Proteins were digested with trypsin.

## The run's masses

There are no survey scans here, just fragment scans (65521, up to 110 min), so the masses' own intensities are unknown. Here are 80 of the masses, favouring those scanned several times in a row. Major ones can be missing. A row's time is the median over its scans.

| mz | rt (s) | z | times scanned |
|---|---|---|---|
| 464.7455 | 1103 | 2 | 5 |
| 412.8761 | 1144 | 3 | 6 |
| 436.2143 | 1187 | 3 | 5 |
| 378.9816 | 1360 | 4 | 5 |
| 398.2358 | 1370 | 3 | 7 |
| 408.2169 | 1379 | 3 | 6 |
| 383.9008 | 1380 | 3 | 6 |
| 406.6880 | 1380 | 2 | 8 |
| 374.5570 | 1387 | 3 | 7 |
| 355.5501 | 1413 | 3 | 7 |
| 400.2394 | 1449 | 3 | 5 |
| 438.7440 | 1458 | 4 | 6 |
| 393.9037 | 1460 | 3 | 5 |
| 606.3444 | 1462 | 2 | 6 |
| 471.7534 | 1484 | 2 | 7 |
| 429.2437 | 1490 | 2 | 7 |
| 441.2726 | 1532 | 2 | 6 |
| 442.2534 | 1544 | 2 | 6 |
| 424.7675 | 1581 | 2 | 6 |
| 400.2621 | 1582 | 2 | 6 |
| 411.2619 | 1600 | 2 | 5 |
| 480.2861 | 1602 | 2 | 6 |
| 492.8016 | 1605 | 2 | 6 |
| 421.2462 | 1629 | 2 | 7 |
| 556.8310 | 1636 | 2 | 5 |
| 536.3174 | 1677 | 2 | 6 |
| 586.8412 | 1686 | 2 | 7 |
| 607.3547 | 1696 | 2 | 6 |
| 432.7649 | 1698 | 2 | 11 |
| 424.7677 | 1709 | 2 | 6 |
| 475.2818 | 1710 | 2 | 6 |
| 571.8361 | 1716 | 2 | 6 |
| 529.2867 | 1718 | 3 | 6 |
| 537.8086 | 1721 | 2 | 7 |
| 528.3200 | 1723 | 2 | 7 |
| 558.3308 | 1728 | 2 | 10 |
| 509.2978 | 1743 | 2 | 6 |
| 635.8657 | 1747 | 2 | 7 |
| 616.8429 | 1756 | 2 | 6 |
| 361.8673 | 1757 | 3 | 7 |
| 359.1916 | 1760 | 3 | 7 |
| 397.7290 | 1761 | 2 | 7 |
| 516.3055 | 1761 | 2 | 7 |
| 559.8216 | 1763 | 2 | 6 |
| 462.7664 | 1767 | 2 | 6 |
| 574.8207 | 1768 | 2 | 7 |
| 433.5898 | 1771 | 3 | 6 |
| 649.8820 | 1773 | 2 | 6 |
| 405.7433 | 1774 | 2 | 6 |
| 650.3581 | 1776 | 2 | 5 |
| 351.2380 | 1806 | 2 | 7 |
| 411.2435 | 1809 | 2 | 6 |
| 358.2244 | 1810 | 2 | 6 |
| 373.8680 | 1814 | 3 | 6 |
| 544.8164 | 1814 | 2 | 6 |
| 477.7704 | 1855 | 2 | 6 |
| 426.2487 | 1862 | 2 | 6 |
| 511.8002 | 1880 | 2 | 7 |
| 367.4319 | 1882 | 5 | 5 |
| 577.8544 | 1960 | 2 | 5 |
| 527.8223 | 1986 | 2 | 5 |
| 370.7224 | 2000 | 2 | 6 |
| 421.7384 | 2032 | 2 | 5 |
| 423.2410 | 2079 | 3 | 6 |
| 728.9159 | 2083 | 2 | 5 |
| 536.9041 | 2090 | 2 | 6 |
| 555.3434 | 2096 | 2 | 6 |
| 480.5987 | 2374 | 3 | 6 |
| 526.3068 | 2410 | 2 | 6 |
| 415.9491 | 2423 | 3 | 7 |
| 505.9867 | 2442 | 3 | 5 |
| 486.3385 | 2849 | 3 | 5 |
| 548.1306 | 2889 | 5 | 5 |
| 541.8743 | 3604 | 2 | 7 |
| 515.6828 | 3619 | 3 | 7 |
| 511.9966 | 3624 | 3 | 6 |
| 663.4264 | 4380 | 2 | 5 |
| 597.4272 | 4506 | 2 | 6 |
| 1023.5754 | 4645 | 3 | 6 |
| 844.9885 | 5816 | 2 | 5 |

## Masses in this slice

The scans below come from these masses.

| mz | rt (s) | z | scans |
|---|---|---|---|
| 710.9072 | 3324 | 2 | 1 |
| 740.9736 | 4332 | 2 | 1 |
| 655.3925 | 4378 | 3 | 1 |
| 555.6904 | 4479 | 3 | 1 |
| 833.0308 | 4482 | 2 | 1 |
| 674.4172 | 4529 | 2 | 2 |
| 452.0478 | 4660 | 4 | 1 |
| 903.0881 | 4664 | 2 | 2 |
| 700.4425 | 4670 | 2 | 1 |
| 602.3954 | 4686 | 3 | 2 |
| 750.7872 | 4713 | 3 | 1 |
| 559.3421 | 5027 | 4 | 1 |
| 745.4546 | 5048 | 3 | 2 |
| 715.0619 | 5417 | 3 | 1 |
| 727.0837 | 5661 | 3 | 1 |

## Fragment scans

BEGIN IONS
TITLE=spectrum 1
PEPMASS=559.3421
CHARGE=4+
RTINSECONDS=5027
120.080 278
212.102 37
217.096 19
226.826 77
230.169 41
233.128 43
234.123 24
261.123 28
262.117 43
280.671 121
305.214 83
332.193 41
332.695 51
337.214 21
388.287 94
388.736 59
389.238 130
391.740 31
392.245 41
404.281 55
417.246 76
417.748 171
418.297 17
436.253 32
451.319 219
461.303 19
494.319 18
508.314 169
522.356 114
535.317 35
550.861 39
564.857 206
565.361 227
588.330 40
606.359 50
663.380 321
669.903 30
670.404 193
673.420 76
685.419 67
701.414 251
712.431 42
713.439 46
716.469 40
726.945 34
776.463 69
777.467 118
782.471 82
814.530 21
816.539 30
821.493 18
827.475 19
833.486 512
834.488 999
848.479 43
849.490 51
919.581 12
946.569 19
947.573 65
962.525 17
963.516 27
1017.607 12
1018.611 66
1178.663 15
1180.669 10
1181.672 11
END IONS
Possible sequences:
- (+304.21)-MFK(+304.21)LPNLPYAK(+304.21)	firm, 99%
Labelled peaks: 120.080 = imm F | 565.361 = b4²⁺+i | 451.319 = y1 | 564.857 = b4²⁺ | 670.404 = b6²⁺ | 508.314 = b3²⁺ | 522.356 = y2 | 305.214 = tag ion | 782.471 = y4 | 685.419 = y3 | 726.945 = b7²⁺ | 436.253 = b1 | 391.740 = y4²⁺

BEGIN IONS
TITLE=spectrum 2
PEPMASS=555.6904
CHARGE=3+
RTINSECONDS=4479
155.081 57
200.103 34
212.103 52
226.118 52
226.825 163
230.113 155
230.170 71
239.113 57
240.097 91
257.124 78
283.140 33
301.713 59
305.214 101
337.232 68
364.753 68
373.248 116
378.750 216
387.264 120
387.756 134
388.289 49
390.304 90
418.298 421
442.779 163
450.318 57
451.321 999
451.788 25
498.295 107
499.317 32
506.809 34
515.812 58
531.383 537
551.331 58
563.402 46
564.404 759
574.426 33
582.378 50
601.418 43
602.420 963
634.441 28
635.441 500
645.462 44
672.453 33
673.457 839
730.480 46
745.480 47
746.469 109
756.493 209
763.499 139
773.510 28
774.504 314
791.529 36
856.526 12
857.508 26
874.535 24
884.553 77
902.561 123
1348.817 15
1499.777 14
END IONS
Possible sequences:
- (+304.21)-ILAATQQALK(+304.21)	firm, 99%
Labelled peaks: 451.321 = y1 | 602.420 = b3 | 673.457 = b4 | 564.404 = y2 | 531.383 = b2 | 635.441 = y3 | 418.298 = b1 | 774.504 = b5 | 756.493 = b5-H2O | 230.113 = int TQ | 763.499 = y4 | 902.561 = b6 | 746.469 = y4-NH3 | 305.214 = tag ion | 390.304 = a1 | 257.124 = int QQ | 884.553 = b6-H2O | 212.103 = int TQ-H2O | 645.462 = a4 | 200.103 = int QA | 574.426 = a3 | 874.535 = y5-NH3

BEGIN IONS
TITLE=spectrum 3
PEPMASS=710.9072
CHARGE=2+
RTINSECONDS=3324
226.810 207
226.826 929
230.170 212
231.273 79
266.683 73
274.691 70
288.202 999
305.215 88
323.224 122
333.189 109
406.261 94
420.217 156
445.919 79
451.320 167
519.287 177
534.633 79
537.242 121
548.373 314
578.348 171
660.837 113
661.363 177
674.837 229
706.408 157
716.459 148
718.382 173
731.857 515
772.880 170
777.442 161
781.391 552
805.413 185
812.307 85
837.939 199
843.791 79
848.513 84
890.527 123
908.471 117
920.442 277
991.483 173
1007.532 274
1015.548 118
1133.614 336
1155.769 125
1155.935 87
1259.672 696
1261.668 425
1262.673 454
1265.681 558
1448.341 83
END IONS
Possible sequences:
- (+304.21)-TATQAIQDLR	fair, 80%
Labelled peaks: 288.202 = y2 | 1133.614 = b8 | 578.348 = b3 | 777.442 = b5 | 706.408 = b4 | 890.527 = b6 | 1015.548 = y9 | 406.261 = b1 | 305.215 = tag ion

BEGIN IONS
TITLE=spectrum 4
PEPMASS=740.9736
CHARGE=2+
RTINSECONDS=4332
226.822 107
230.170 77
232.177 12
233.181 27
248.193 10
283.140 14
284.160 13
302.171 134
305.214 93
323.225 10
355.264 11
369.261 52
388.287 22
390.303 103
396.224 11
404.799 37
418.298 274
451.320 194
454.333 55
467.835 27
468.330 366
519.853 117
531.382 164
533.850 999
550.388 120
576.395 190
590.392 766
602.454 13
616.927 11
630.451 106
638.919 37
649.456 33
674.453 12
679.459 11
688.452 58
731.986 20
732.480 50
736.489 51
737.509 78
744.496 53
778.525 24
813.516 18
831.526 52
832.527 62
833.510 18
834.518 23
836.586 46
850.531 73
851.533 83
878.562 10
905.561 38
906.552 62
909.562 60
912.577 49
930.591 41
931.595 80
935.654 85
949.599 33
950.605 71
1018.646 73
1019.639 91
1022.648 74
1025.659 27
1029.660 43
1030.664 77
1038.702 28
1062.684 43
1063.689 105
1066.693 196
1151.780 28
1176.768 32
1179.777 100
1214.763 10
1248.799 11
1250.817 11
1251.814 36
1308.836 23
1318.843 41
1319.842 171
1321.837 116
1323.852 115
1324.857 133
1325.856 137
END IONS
Possible sequences:
- (+304.21)-K(+304.21)VVMIPVS	firm, 98%
Labelled peaks: 533.850 = b4²⁺ | 590.392 = b5²⁺ | 1066.693 = b4 | 302.171 = y3 | 1179.777 = b5 | 305.214 = tag ion | 935.654 = b3 | 737.509 = b1 | 688.452 = b7²⁺ | 836.586 = b2 | 638.919 = b6²⁺ | 1151.780 = a5 | 1038.702 = a4 | 284.160 = y3-H2O
Likely also present: (+304.21)-ILVNSVVK(+304.21), 2+, precursor 740.49. Ions: 451.320 = y1 | 531.382 = b2 | 550.388 = y2 | 630.451 = b3 | 649.456 = y3 | 736.489 = y4 | 744.496 = b4 | 831.526 = b5 | 850.531 = y5 | 930.591 = b6 | 949.599 = y6 | 1029.660 = b7 | 1062.684 = y7

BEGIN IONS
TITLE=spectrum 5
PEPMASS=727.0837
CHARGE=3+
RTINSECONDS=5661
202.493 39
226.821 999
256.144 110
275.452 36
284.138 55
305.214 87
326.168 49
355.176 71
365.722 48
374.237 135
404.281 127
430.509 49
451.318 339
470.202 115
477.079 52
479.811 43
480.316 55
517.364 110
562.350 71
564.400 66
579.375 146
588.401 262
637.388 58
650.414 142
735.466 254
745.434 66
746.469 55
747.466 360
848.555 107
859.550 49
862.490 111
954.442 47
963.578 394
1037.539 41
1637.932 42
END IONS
Possible sequences:
- (+304.21)-VLAFLDPWADPAQK(+304.21)	firm, 99%
Labelled peaks: 963.578 = b6 | 747.466 = y4 | 451.318 = y1 | 588.401 = b3 | 735.466 = b4 | 579.375 = y2 | 650.414 = y3 | 374.237 = y4²⁺ | 404.281 = b1 | 470.202 = int DPWA | 862.490 = y5 | 517.364 = b2 | 256.144 = int PW-CO | 848.555 = b5 | 305.214 = tag ion | 562.350 = y2-NH3 | 355.176 = int PWA | 284.138 = int PW | 326.168 = int LDP | 365.722 = y4-NH3²⁺

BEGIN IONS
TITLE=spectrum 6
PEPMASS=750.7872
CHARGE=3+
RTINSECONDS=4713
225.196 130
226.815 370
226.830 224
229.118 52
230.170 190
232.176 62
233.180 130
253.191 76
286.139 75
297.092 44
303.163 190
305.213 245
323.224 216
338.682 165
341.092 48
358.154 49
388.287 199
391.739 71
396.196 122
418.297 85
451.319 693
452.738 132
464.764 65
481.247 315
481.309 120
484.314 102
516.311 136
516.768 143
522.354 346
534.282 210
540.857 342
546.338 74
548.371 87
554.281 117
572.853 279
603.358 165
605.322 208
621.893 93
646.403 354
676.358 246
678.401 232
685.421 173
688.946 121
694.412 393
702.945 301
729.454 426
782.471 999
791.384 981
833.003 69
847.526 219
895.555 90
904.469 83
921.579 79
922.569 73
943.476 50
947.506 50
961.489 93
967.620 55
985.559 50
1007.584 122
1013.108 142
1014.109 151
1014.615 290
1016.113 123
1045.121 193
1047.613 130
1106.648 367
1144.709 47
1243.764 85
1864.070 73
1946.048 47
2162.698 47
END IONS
Against scan 1, the neutral mass is about 16.00 Da heavier. The peaks in common include scan 1's y1, y2, y3, y4 and y4²⁺. Shifted by that mass, divided by the ion's charge: scan 1's b3²⁺ to 516.311, b4²⁺ to 572.853, b6²⁺ to 678.401.
Possible sequences:
- (+304.21)-M(+15.99)FK(+304.21)LPNLPYAK(+304.21)	firm, 99%
Labelled peaks: 782.471 = y4 | 451.319 = y1 | 729.454 = prec-CH4SO³⁺ | 1106.648 = y7 | 522.354 = y2 | 572.853 = b4²⁺ | 305.213 = tag ion | 678.401 = b6²⁺ | 685.421 = y3 | 516.311 = b3²⁺ | 895.555 = y5 | 391.739 = y4²⁺ | 967.620 = b3-CH4SO | 1144.709 = b4
Likely also present: (+304.21)-NDAADLGAAGGMGGMGGMGGM(+15.99)M, 3+, precursor 750.32. Ions: 297.092 = y2 | 534.282 = b2 | 605.322 = b3 | 676.358 = b4 | 791.384 = b5 | 904.469 = b6 | 961.489 = b7

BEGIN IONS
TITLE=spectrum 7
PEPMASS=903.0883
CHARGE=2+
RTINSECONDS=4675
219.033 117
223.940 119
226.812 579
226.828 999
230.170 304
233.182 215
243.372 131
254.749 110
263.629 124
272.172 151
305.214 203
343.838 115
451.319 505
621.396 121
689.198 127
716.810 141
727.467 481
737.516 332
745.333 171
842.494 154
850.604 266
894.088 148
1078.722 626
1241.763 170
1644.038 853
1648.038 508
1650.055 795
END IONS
Possible sequences:
- (+304.21)-K(+304.21)IIDYIK(+304.21)	fair, 75%
- (+304.21)-K(+304.21)LLDYLK(+304.21)	speculative, 25%
Labelled peaks, taking the likeliest candidate: 1078.722 = b4 | 451.319 = y1 | 727.467 = y3 | 737.516 = b1 | 850.604 = b2 | 305.214 = tag ion | 1241.763 = b5 | 842.494 = y4 | 894.088 = prec-H2O²⁺ | 621.396 = b5²⁺

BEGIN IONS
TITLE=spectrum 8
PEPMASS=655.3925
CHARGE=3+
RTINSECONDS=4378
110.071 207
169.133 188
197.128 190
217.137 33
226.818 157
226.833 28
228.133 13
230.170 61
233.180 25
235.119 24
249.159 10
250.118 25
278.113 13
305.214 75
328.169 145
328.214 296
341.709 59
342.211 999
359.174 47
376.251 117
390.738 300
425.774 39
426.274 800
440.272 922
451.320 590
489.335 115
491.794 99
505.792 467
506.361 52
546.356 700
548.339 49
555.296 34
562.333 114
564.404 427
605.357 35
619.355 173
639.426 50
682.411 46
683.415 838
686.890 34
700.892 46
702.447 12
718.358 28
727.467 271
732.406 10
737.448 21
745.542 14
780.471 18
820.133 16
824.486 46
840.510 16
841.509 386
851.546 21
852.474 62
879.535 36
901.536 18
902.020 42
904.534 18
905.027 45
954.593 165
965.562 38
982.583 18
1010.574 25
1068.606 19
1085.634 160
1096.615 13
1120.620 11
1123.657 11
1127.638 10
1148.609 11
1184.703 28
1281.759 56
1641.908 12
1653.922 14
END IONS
Possible sequences:
- (+304.21)-ALGHPVMINYLK(+304.21)	firm, 99%
Labelled peaks: 342.211 = b4²⁺ | 440.272 = b6²⁺ | 683.415 = b4 | 546.356 = b3 | 451.320 = y1 | 505.792 = b7²⁺ | 564.404 = y2 | 841.509 = y4 | 390.738 = b5²⁺ | 727.467 = y3 | 110.071 = imm H | 197.128 = int PV | 169.133 = int PV-CO | 619.355 = b9²⁺ | 954.593 = y5 | 1085.634 = y6 | 328.169 = int PVM | 376.251 = b1 | 489.335 = b2 | 562.333 = b8²⁺ | 305.214 = tag ion | 1281.759 = y8 | 359.174 = int MIN | 824.486 = y4-NH3 | 700.892 = b10²⁺ | 879.535 = b6 | 555.296 = int PVMIN | 1184.703 = y7 | 718.358 = int PVMINY | 250.118 = int NY-CO | 1010.574 = b7 | 235.119 = int HP | 851.546 = a6 | 1068.606 = y6-NH3 | 780.471 = b5 | 982.583 = prec²⁺ | 228.133 = int IN | 278.113 = int NY | 1123.657 = b8

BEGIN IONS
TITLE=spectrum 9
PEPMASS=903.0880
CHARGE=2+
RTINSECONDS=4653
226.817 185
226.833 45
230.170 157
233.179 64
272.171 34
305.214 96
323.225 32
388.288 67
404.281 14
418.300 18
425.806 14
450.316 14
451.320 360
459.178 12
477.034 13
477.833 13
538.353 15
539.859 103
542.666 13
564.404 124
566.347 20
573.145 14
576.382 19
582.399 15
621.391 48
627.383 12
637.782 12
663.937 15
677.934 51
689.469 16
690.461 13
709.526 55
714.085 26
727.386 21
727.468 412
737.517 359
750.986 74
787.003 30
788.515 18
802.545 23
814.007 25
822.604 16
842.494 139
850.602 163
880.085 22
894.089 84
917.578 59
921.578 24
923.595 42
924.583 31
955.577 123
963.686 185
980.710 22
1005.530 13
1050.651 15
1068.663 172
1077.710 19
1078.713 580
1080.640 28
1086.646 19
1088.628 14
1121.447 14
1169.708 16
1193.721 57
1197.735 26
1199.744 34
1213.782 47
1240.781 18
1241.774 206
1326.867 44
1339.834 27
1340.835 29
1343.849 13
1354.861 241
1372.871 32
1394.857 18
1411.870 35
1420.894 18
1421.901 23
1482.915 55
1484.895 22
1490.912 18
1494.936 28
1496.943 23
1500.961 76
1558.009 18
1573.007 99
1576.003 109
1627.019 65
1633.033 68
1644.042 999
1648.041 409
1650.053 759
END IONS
Possible sequences:
- (+304.21)-K(+304.21)IIDYIK(+304.21)	fair, 75%
- (+304.21)-K(+304.21)LLDYLK(+304.21)	speculative, 25%
Labelled peaks, taking the likeliest candidate: 1078.713 = b4 | 727.468 = y3 | 451.320 = y1 | 737.517 = b1 | 1354.861 = b6 | 1241.774 = b5 | 963.686 = b3 | 1068.663 = y6 | 850.602 = b2 | 842.494 = y4 | 564.404 = y2 | 955.577 = y5 | 539.859 = b4²⁺ | 305.214 = tag ion | 894.089 = prec-H2O²⁺ | 709.526 = a1 | 677.934 = b6²⁺ | 621.391 = b5²⁺ | 1213.782 = a5 | 1326.867 = a6 | 822.604 = a2 | 1050.651 = y6-H2O

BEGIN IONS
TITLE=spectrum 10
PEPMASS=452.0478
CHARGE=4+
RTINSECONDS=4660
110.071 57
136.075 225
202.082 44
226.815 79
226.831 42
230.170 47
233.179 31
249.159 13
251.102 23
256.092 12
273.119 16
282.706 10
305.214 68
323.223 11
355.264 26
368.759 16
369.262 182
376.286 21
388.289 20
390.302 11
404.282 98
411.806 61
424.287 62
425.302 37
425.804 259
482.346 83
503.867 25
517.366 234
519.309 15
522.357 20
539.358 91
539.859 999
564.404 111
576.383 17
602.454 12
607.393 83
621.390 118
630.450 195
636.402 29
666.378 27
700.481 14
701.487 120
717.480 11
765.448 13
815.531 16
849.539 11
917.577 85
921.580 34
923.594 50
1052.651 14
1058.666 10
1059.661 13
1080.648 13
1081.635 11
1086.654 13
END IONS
Possible sequences:
- (+304.21)-K(+304.21)IIDYIK(+304.21)	fair, 70%
- (+304.21)-K(+304.21)LLDYLK(+304.21)	speculative, 20%
Labelled peaks, taking the likeliest candidate: 539.859 = b4²⁺ | 425.804 = b2²⁺ | 136.075 = imm Y | 369.262 = b1²⁺ | 621.390 = b5²⁺ | 564.404 = y2 | 482.346 = b3²⁺ | 305.214 = tag ion | 282.706 = y2²⁺

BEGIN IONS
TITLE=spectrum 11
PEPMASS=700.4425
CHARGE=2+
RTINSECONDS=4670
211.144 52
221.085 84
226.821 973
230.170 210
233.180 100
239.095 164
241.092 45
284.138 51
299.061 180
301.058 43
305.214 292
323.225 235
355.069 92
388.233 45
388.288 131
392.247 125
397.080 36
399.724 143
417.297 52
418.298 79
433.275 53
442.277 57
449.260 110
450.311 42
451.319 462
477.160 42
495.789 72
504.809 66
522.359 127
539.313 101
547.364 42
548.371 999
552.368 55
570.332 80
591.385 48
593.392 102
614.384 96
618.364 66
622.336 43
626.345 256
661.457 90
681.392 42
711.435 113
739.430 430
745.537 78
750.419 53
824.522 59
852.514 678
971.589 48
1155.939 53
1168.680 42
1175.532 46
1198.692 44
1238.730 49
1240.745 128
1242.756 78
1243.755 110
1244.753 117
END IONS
Possible sequences:
- (+304.21)-SFSLLPK(+304.21)	firm, 98%
Labelled peaks: 548.371 = y2 | 852.514 = b5 | 451.319 = y1 | 739.430 = b4 | 305.214 = tag ion | 626.345 = b3 | 392.247 = b1 | 711.435 = a4 | 539.313 = b2 | 661.457 = y3 | 824.522 = a5

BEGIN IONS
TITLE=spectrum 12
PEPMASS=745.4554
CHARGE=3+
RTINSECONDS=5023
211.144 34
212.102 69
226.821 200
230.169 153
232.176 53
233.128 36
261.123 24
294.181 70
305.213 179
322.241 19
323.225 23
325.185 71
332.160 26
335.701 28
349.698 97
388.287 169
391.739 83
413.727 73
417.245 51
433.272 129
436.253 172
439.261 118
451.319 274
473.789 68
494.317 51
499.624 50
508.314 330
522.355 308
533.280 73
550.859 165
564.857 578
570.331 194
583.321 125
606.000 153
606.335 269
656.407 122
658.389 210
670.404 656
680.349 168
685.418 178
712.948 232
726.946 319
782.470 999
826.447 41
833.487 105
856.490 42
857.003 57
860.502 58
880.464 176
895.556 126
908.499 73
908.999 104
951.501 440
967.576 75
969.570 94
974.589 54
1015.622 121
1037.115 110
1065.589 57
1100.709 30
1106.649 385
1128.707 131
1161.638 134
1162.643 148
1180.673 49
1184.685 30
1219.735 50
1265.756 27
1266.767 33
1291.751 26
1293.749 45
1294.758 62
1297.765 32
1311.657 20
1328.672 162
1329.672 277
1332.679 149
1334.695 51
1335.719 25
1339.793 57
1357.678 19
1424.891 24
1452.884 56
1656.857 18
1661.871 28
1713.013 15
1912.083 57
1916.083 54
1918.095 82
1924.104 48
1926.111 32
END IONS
The same neutral mass as scan 1, at another charge and at about the same time. Shared peaks include that scan's b4²⁺, b6²⁺, b7²⁺, y1, y2, y3, y4 and y4²⁺.
Possible sequences:
- (+304.21)-MFK(+304.21)LPNLPYAK(+304.21)	firm, 99%
Labelled peaks: 782.470 = y4 | 670.404 = b6²⁺ | 564.857 = b4²⁺ | 1106.649 = y7 | 508.314 = b3²⁺ | 726.946 = b7²⁺ | 522.355 = y2 | 451.319 = y1 | 305.213 = tag ion | 685.418 = y3 | 436.253 = b1 | 1128.707 = b4 | 895.556 = y5 | 583.321 = b2 | 1015.622 = b3 | 391.739 = y4²⁺ | 325.185 = int LPN | 212.102 = int PN | 1339.793 = b6 | 857.003 = b9²⁺ | 1452.884 = b7 | 1219.735 = y8 | 233.128 = int PY-CO | 211.144 = int LP | 1100.709 = a4 | 332.160 = int PYA | 261.123 = int PY | 1424.891 = a7 | 1713.013 = b9
Likely also present: (+304.21)-QHQQGK(+304.21)PTSTNPIASIFAWTR, 4+, precursor 744.91. Ions: 533.280 = y4 | 570.331 = b2 | 680.349 = y5 | 826.447 = b4 | 880.464 = y7 | 951.501 = y8 | 1161.638 = y10

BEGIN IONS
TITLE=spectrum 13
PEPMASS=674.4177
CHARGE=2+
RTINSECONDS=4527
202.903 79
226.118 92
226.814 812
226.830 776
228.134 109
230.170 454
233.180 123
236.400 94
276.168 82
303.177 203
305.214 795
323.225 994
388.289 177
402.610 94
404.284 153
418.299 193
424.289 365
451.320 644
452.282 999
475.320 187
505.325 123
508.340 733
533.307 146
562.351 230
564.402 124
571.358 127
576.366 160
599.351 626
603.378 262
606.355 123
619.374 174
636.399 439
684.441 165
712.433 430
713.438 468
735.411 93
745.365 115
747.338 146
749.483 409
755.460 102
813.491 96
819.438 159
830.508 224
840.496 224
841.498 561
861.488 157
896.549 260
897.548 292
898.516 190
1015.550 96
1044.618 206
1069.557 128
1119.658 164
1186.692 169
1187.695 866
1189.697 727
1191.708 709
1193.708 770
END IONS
Possible sequences: not identified

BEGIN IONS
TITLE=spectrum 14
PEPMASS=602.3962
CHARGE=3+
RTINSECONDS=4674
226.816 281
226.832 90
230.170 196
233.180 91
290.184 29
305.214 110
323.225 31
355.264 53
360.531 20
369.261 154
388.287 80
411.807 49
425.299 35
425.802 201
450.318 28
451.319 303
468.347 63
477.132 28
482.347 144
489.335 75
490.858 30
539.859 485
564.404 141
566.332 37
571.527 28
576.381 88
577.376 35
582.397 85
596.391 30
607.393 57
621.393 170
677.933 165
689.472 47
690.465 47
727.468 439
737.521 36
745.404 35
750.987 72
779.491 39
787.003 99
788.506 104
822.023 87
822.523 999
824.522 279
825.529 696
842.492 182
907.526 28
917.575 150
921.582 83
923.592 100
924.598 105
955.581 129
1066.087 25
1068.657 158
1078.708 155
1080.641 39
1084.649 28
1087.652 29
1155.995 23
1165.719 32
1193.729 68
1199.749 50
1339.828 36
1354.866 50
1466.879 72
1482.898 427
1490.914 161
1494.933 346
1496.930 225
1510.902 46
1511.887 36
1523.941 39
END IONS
Possible sequences:
- (+304.21)-K(+304.21)IIDYIK(+304.21)	fair, 75%
- (+304.21)-K(+304.21)LLDYLK(+304.21)	speculative, 25%
Labelled peaks, taking the likeliest candidate: 539.859 = b4²⁺ | 727.468 = y3 | 451.319 = y1 | 425.802 = b2²⁺ | 842.492 = y4 | 621.393 = b5²⁺ | 677.933 = b6²⁺ | 1068.657 = y6 | 1078.708 = b4 | 369.261 = b1²⁺ | 482.347 = b3²⁺ | 564.404 = y2 | 955.581 = y5 | 305.214 = tag ion | 1354.866 = b6 | 737.521 = b1 | 596.391 = prec-H2O³⁺

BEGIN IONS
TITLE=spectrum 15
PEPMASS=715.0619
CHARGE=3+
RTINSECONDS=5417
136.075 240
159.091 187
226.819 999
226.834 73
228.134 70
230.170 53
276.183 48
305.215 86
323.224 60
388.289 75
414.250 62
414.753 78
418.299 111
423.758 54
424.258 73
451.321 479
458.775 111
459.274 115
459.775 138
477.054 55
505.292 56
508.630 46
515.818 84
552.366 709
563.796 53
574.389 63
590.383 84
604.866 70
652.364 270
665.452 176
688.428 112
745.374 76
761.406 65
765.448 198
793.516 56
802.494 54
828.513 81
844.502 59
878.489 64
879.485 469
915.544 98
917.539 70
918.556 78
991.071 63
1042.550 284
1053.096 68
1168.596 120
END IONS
Possible sequences:
- (+304.21)-EAFLNYWSYITK(+304.21)	firm, 99%
Labelled peaks: 552.366 = y2 | 451.321 = y1 | 879.485 = b5 | 1042.550 = b6 | 652.364 = b3 | 136.075 = imm Y | 765.448 = b4 | 159.091 = imm W | 665.452 = y3 | 915.544 = y5 | 305.215 = tag ion | 828.513 = y4 | 414.753 = y4²⁺ | 228.134 = int LN | 505.292 = b2

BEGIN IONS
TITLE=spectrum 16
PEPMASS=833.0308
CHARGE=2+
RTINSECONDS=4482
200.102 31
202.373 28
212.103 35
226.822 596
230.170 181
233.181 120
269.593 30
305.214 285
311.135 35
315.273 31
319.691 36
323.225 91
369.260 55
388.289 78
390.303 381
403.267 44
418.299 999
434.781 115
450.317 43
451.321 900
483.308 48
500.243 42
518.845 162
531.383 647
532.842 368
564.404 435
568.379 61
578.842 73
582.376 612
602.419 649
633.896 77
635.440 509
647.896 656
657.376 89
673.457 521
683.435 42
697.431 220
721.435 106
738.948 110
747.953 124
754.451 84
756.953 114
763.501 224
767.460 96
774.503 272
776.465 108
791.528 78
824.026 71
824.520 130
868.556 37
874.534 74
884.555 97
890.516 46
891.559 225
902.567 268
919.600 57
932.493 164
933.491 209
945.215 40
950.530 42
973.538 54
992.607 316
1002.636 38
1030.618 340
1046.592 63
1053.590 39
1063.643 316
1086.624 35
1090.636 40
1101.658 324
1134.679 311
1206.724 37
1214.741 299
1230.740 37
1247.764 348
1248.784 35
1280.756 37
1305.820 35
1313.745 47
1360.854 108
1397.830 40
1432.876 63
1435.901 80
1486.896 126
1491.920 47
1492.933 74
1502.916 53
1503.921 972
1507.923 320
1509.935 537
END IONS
Same neutral mass as scan 2, at another charge and at about the same time. The peaks in common include that scan's b3, b4, b5, b6, y1, y2, y3 and y4.
Possible sequences:
- (+304.21)-ILAATQQALK(+304.21)	firm, 99%
Labelled peaks: 418.299 = b1 | 451.321 = y1 | 602.419 = b3 | 531.383 = b2 | 673.457 = b4 | 635.440 = y3 | 564.404 = y2 | 390.303 = a1 | 1247.764 = y9 | 1030.618 = b7 | 1101.658 = b8 | 1063.643 = y7 | 992.607 = y6 | 1134.679 = y8 | 1214.741 = b9 | 305.214 = tag ion | 774.503 = b5 | 902.567 = b6 | 891.559 = y5 | 763.501 = y4 | 824.520 = prec-NH3²⁺ | 884.555 = b6-H2O | 874.534 = y5-NH3 | 824.026 = prec-H2O²⁺ | 1230.740 = y9-NH3 | 200.102 = int QA

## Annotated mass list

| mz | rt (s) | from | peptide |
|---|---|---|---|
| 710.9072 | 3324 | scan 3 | (+304.21)-TATQAIQDLR (uncertain) |
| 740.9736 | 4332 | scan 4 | (+304.21)-K(+304.21)VVMIPVS |
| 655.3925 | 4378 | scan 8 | (+304.21)-ALGHPVMINYLK(+304.21) |
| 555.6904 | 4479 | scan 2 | (+304.21)-ILAATQQALK(+304.21) |
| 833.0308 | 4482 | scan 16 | (+304.21)-ILAATQQALK(+304.21) |
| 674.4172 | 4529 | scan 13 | not assigned |
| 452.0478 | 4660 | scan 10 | (+304.21)-K(+304.21)IIDYIK(+304.21) (I or L uncertain) |
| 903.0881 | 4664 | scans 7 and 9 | (+304.21)-K(+304.21)IIDYIK(+304.21) (I or L uncertain) |
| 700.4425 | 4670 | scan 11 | (+304.21)-SFSLLPK(+304.21) |
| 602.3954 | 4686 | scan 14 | (+304.21)-K(+304.21)IIDYIK(+304.21) (I or L uncertain) |
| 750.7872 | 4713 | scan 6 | (+304.21)-M(+15.99)FK(+304.21)LPNLPYAK(+304.21) |
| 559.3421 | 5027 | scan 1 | (+304.21)-MFK(+304.21)LPNLPYAK(+304.21) |
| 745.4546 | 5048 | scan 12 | (+304.21)-MFK(+304.21)LPNLPYAK(+304.21) |
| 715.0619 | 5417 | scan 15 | (+304.21)-EAFLNYWSYITK(+304.21) |
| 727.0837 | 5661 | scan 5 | (+304.21)-VLAFLDPWADPAQK(+304.21) |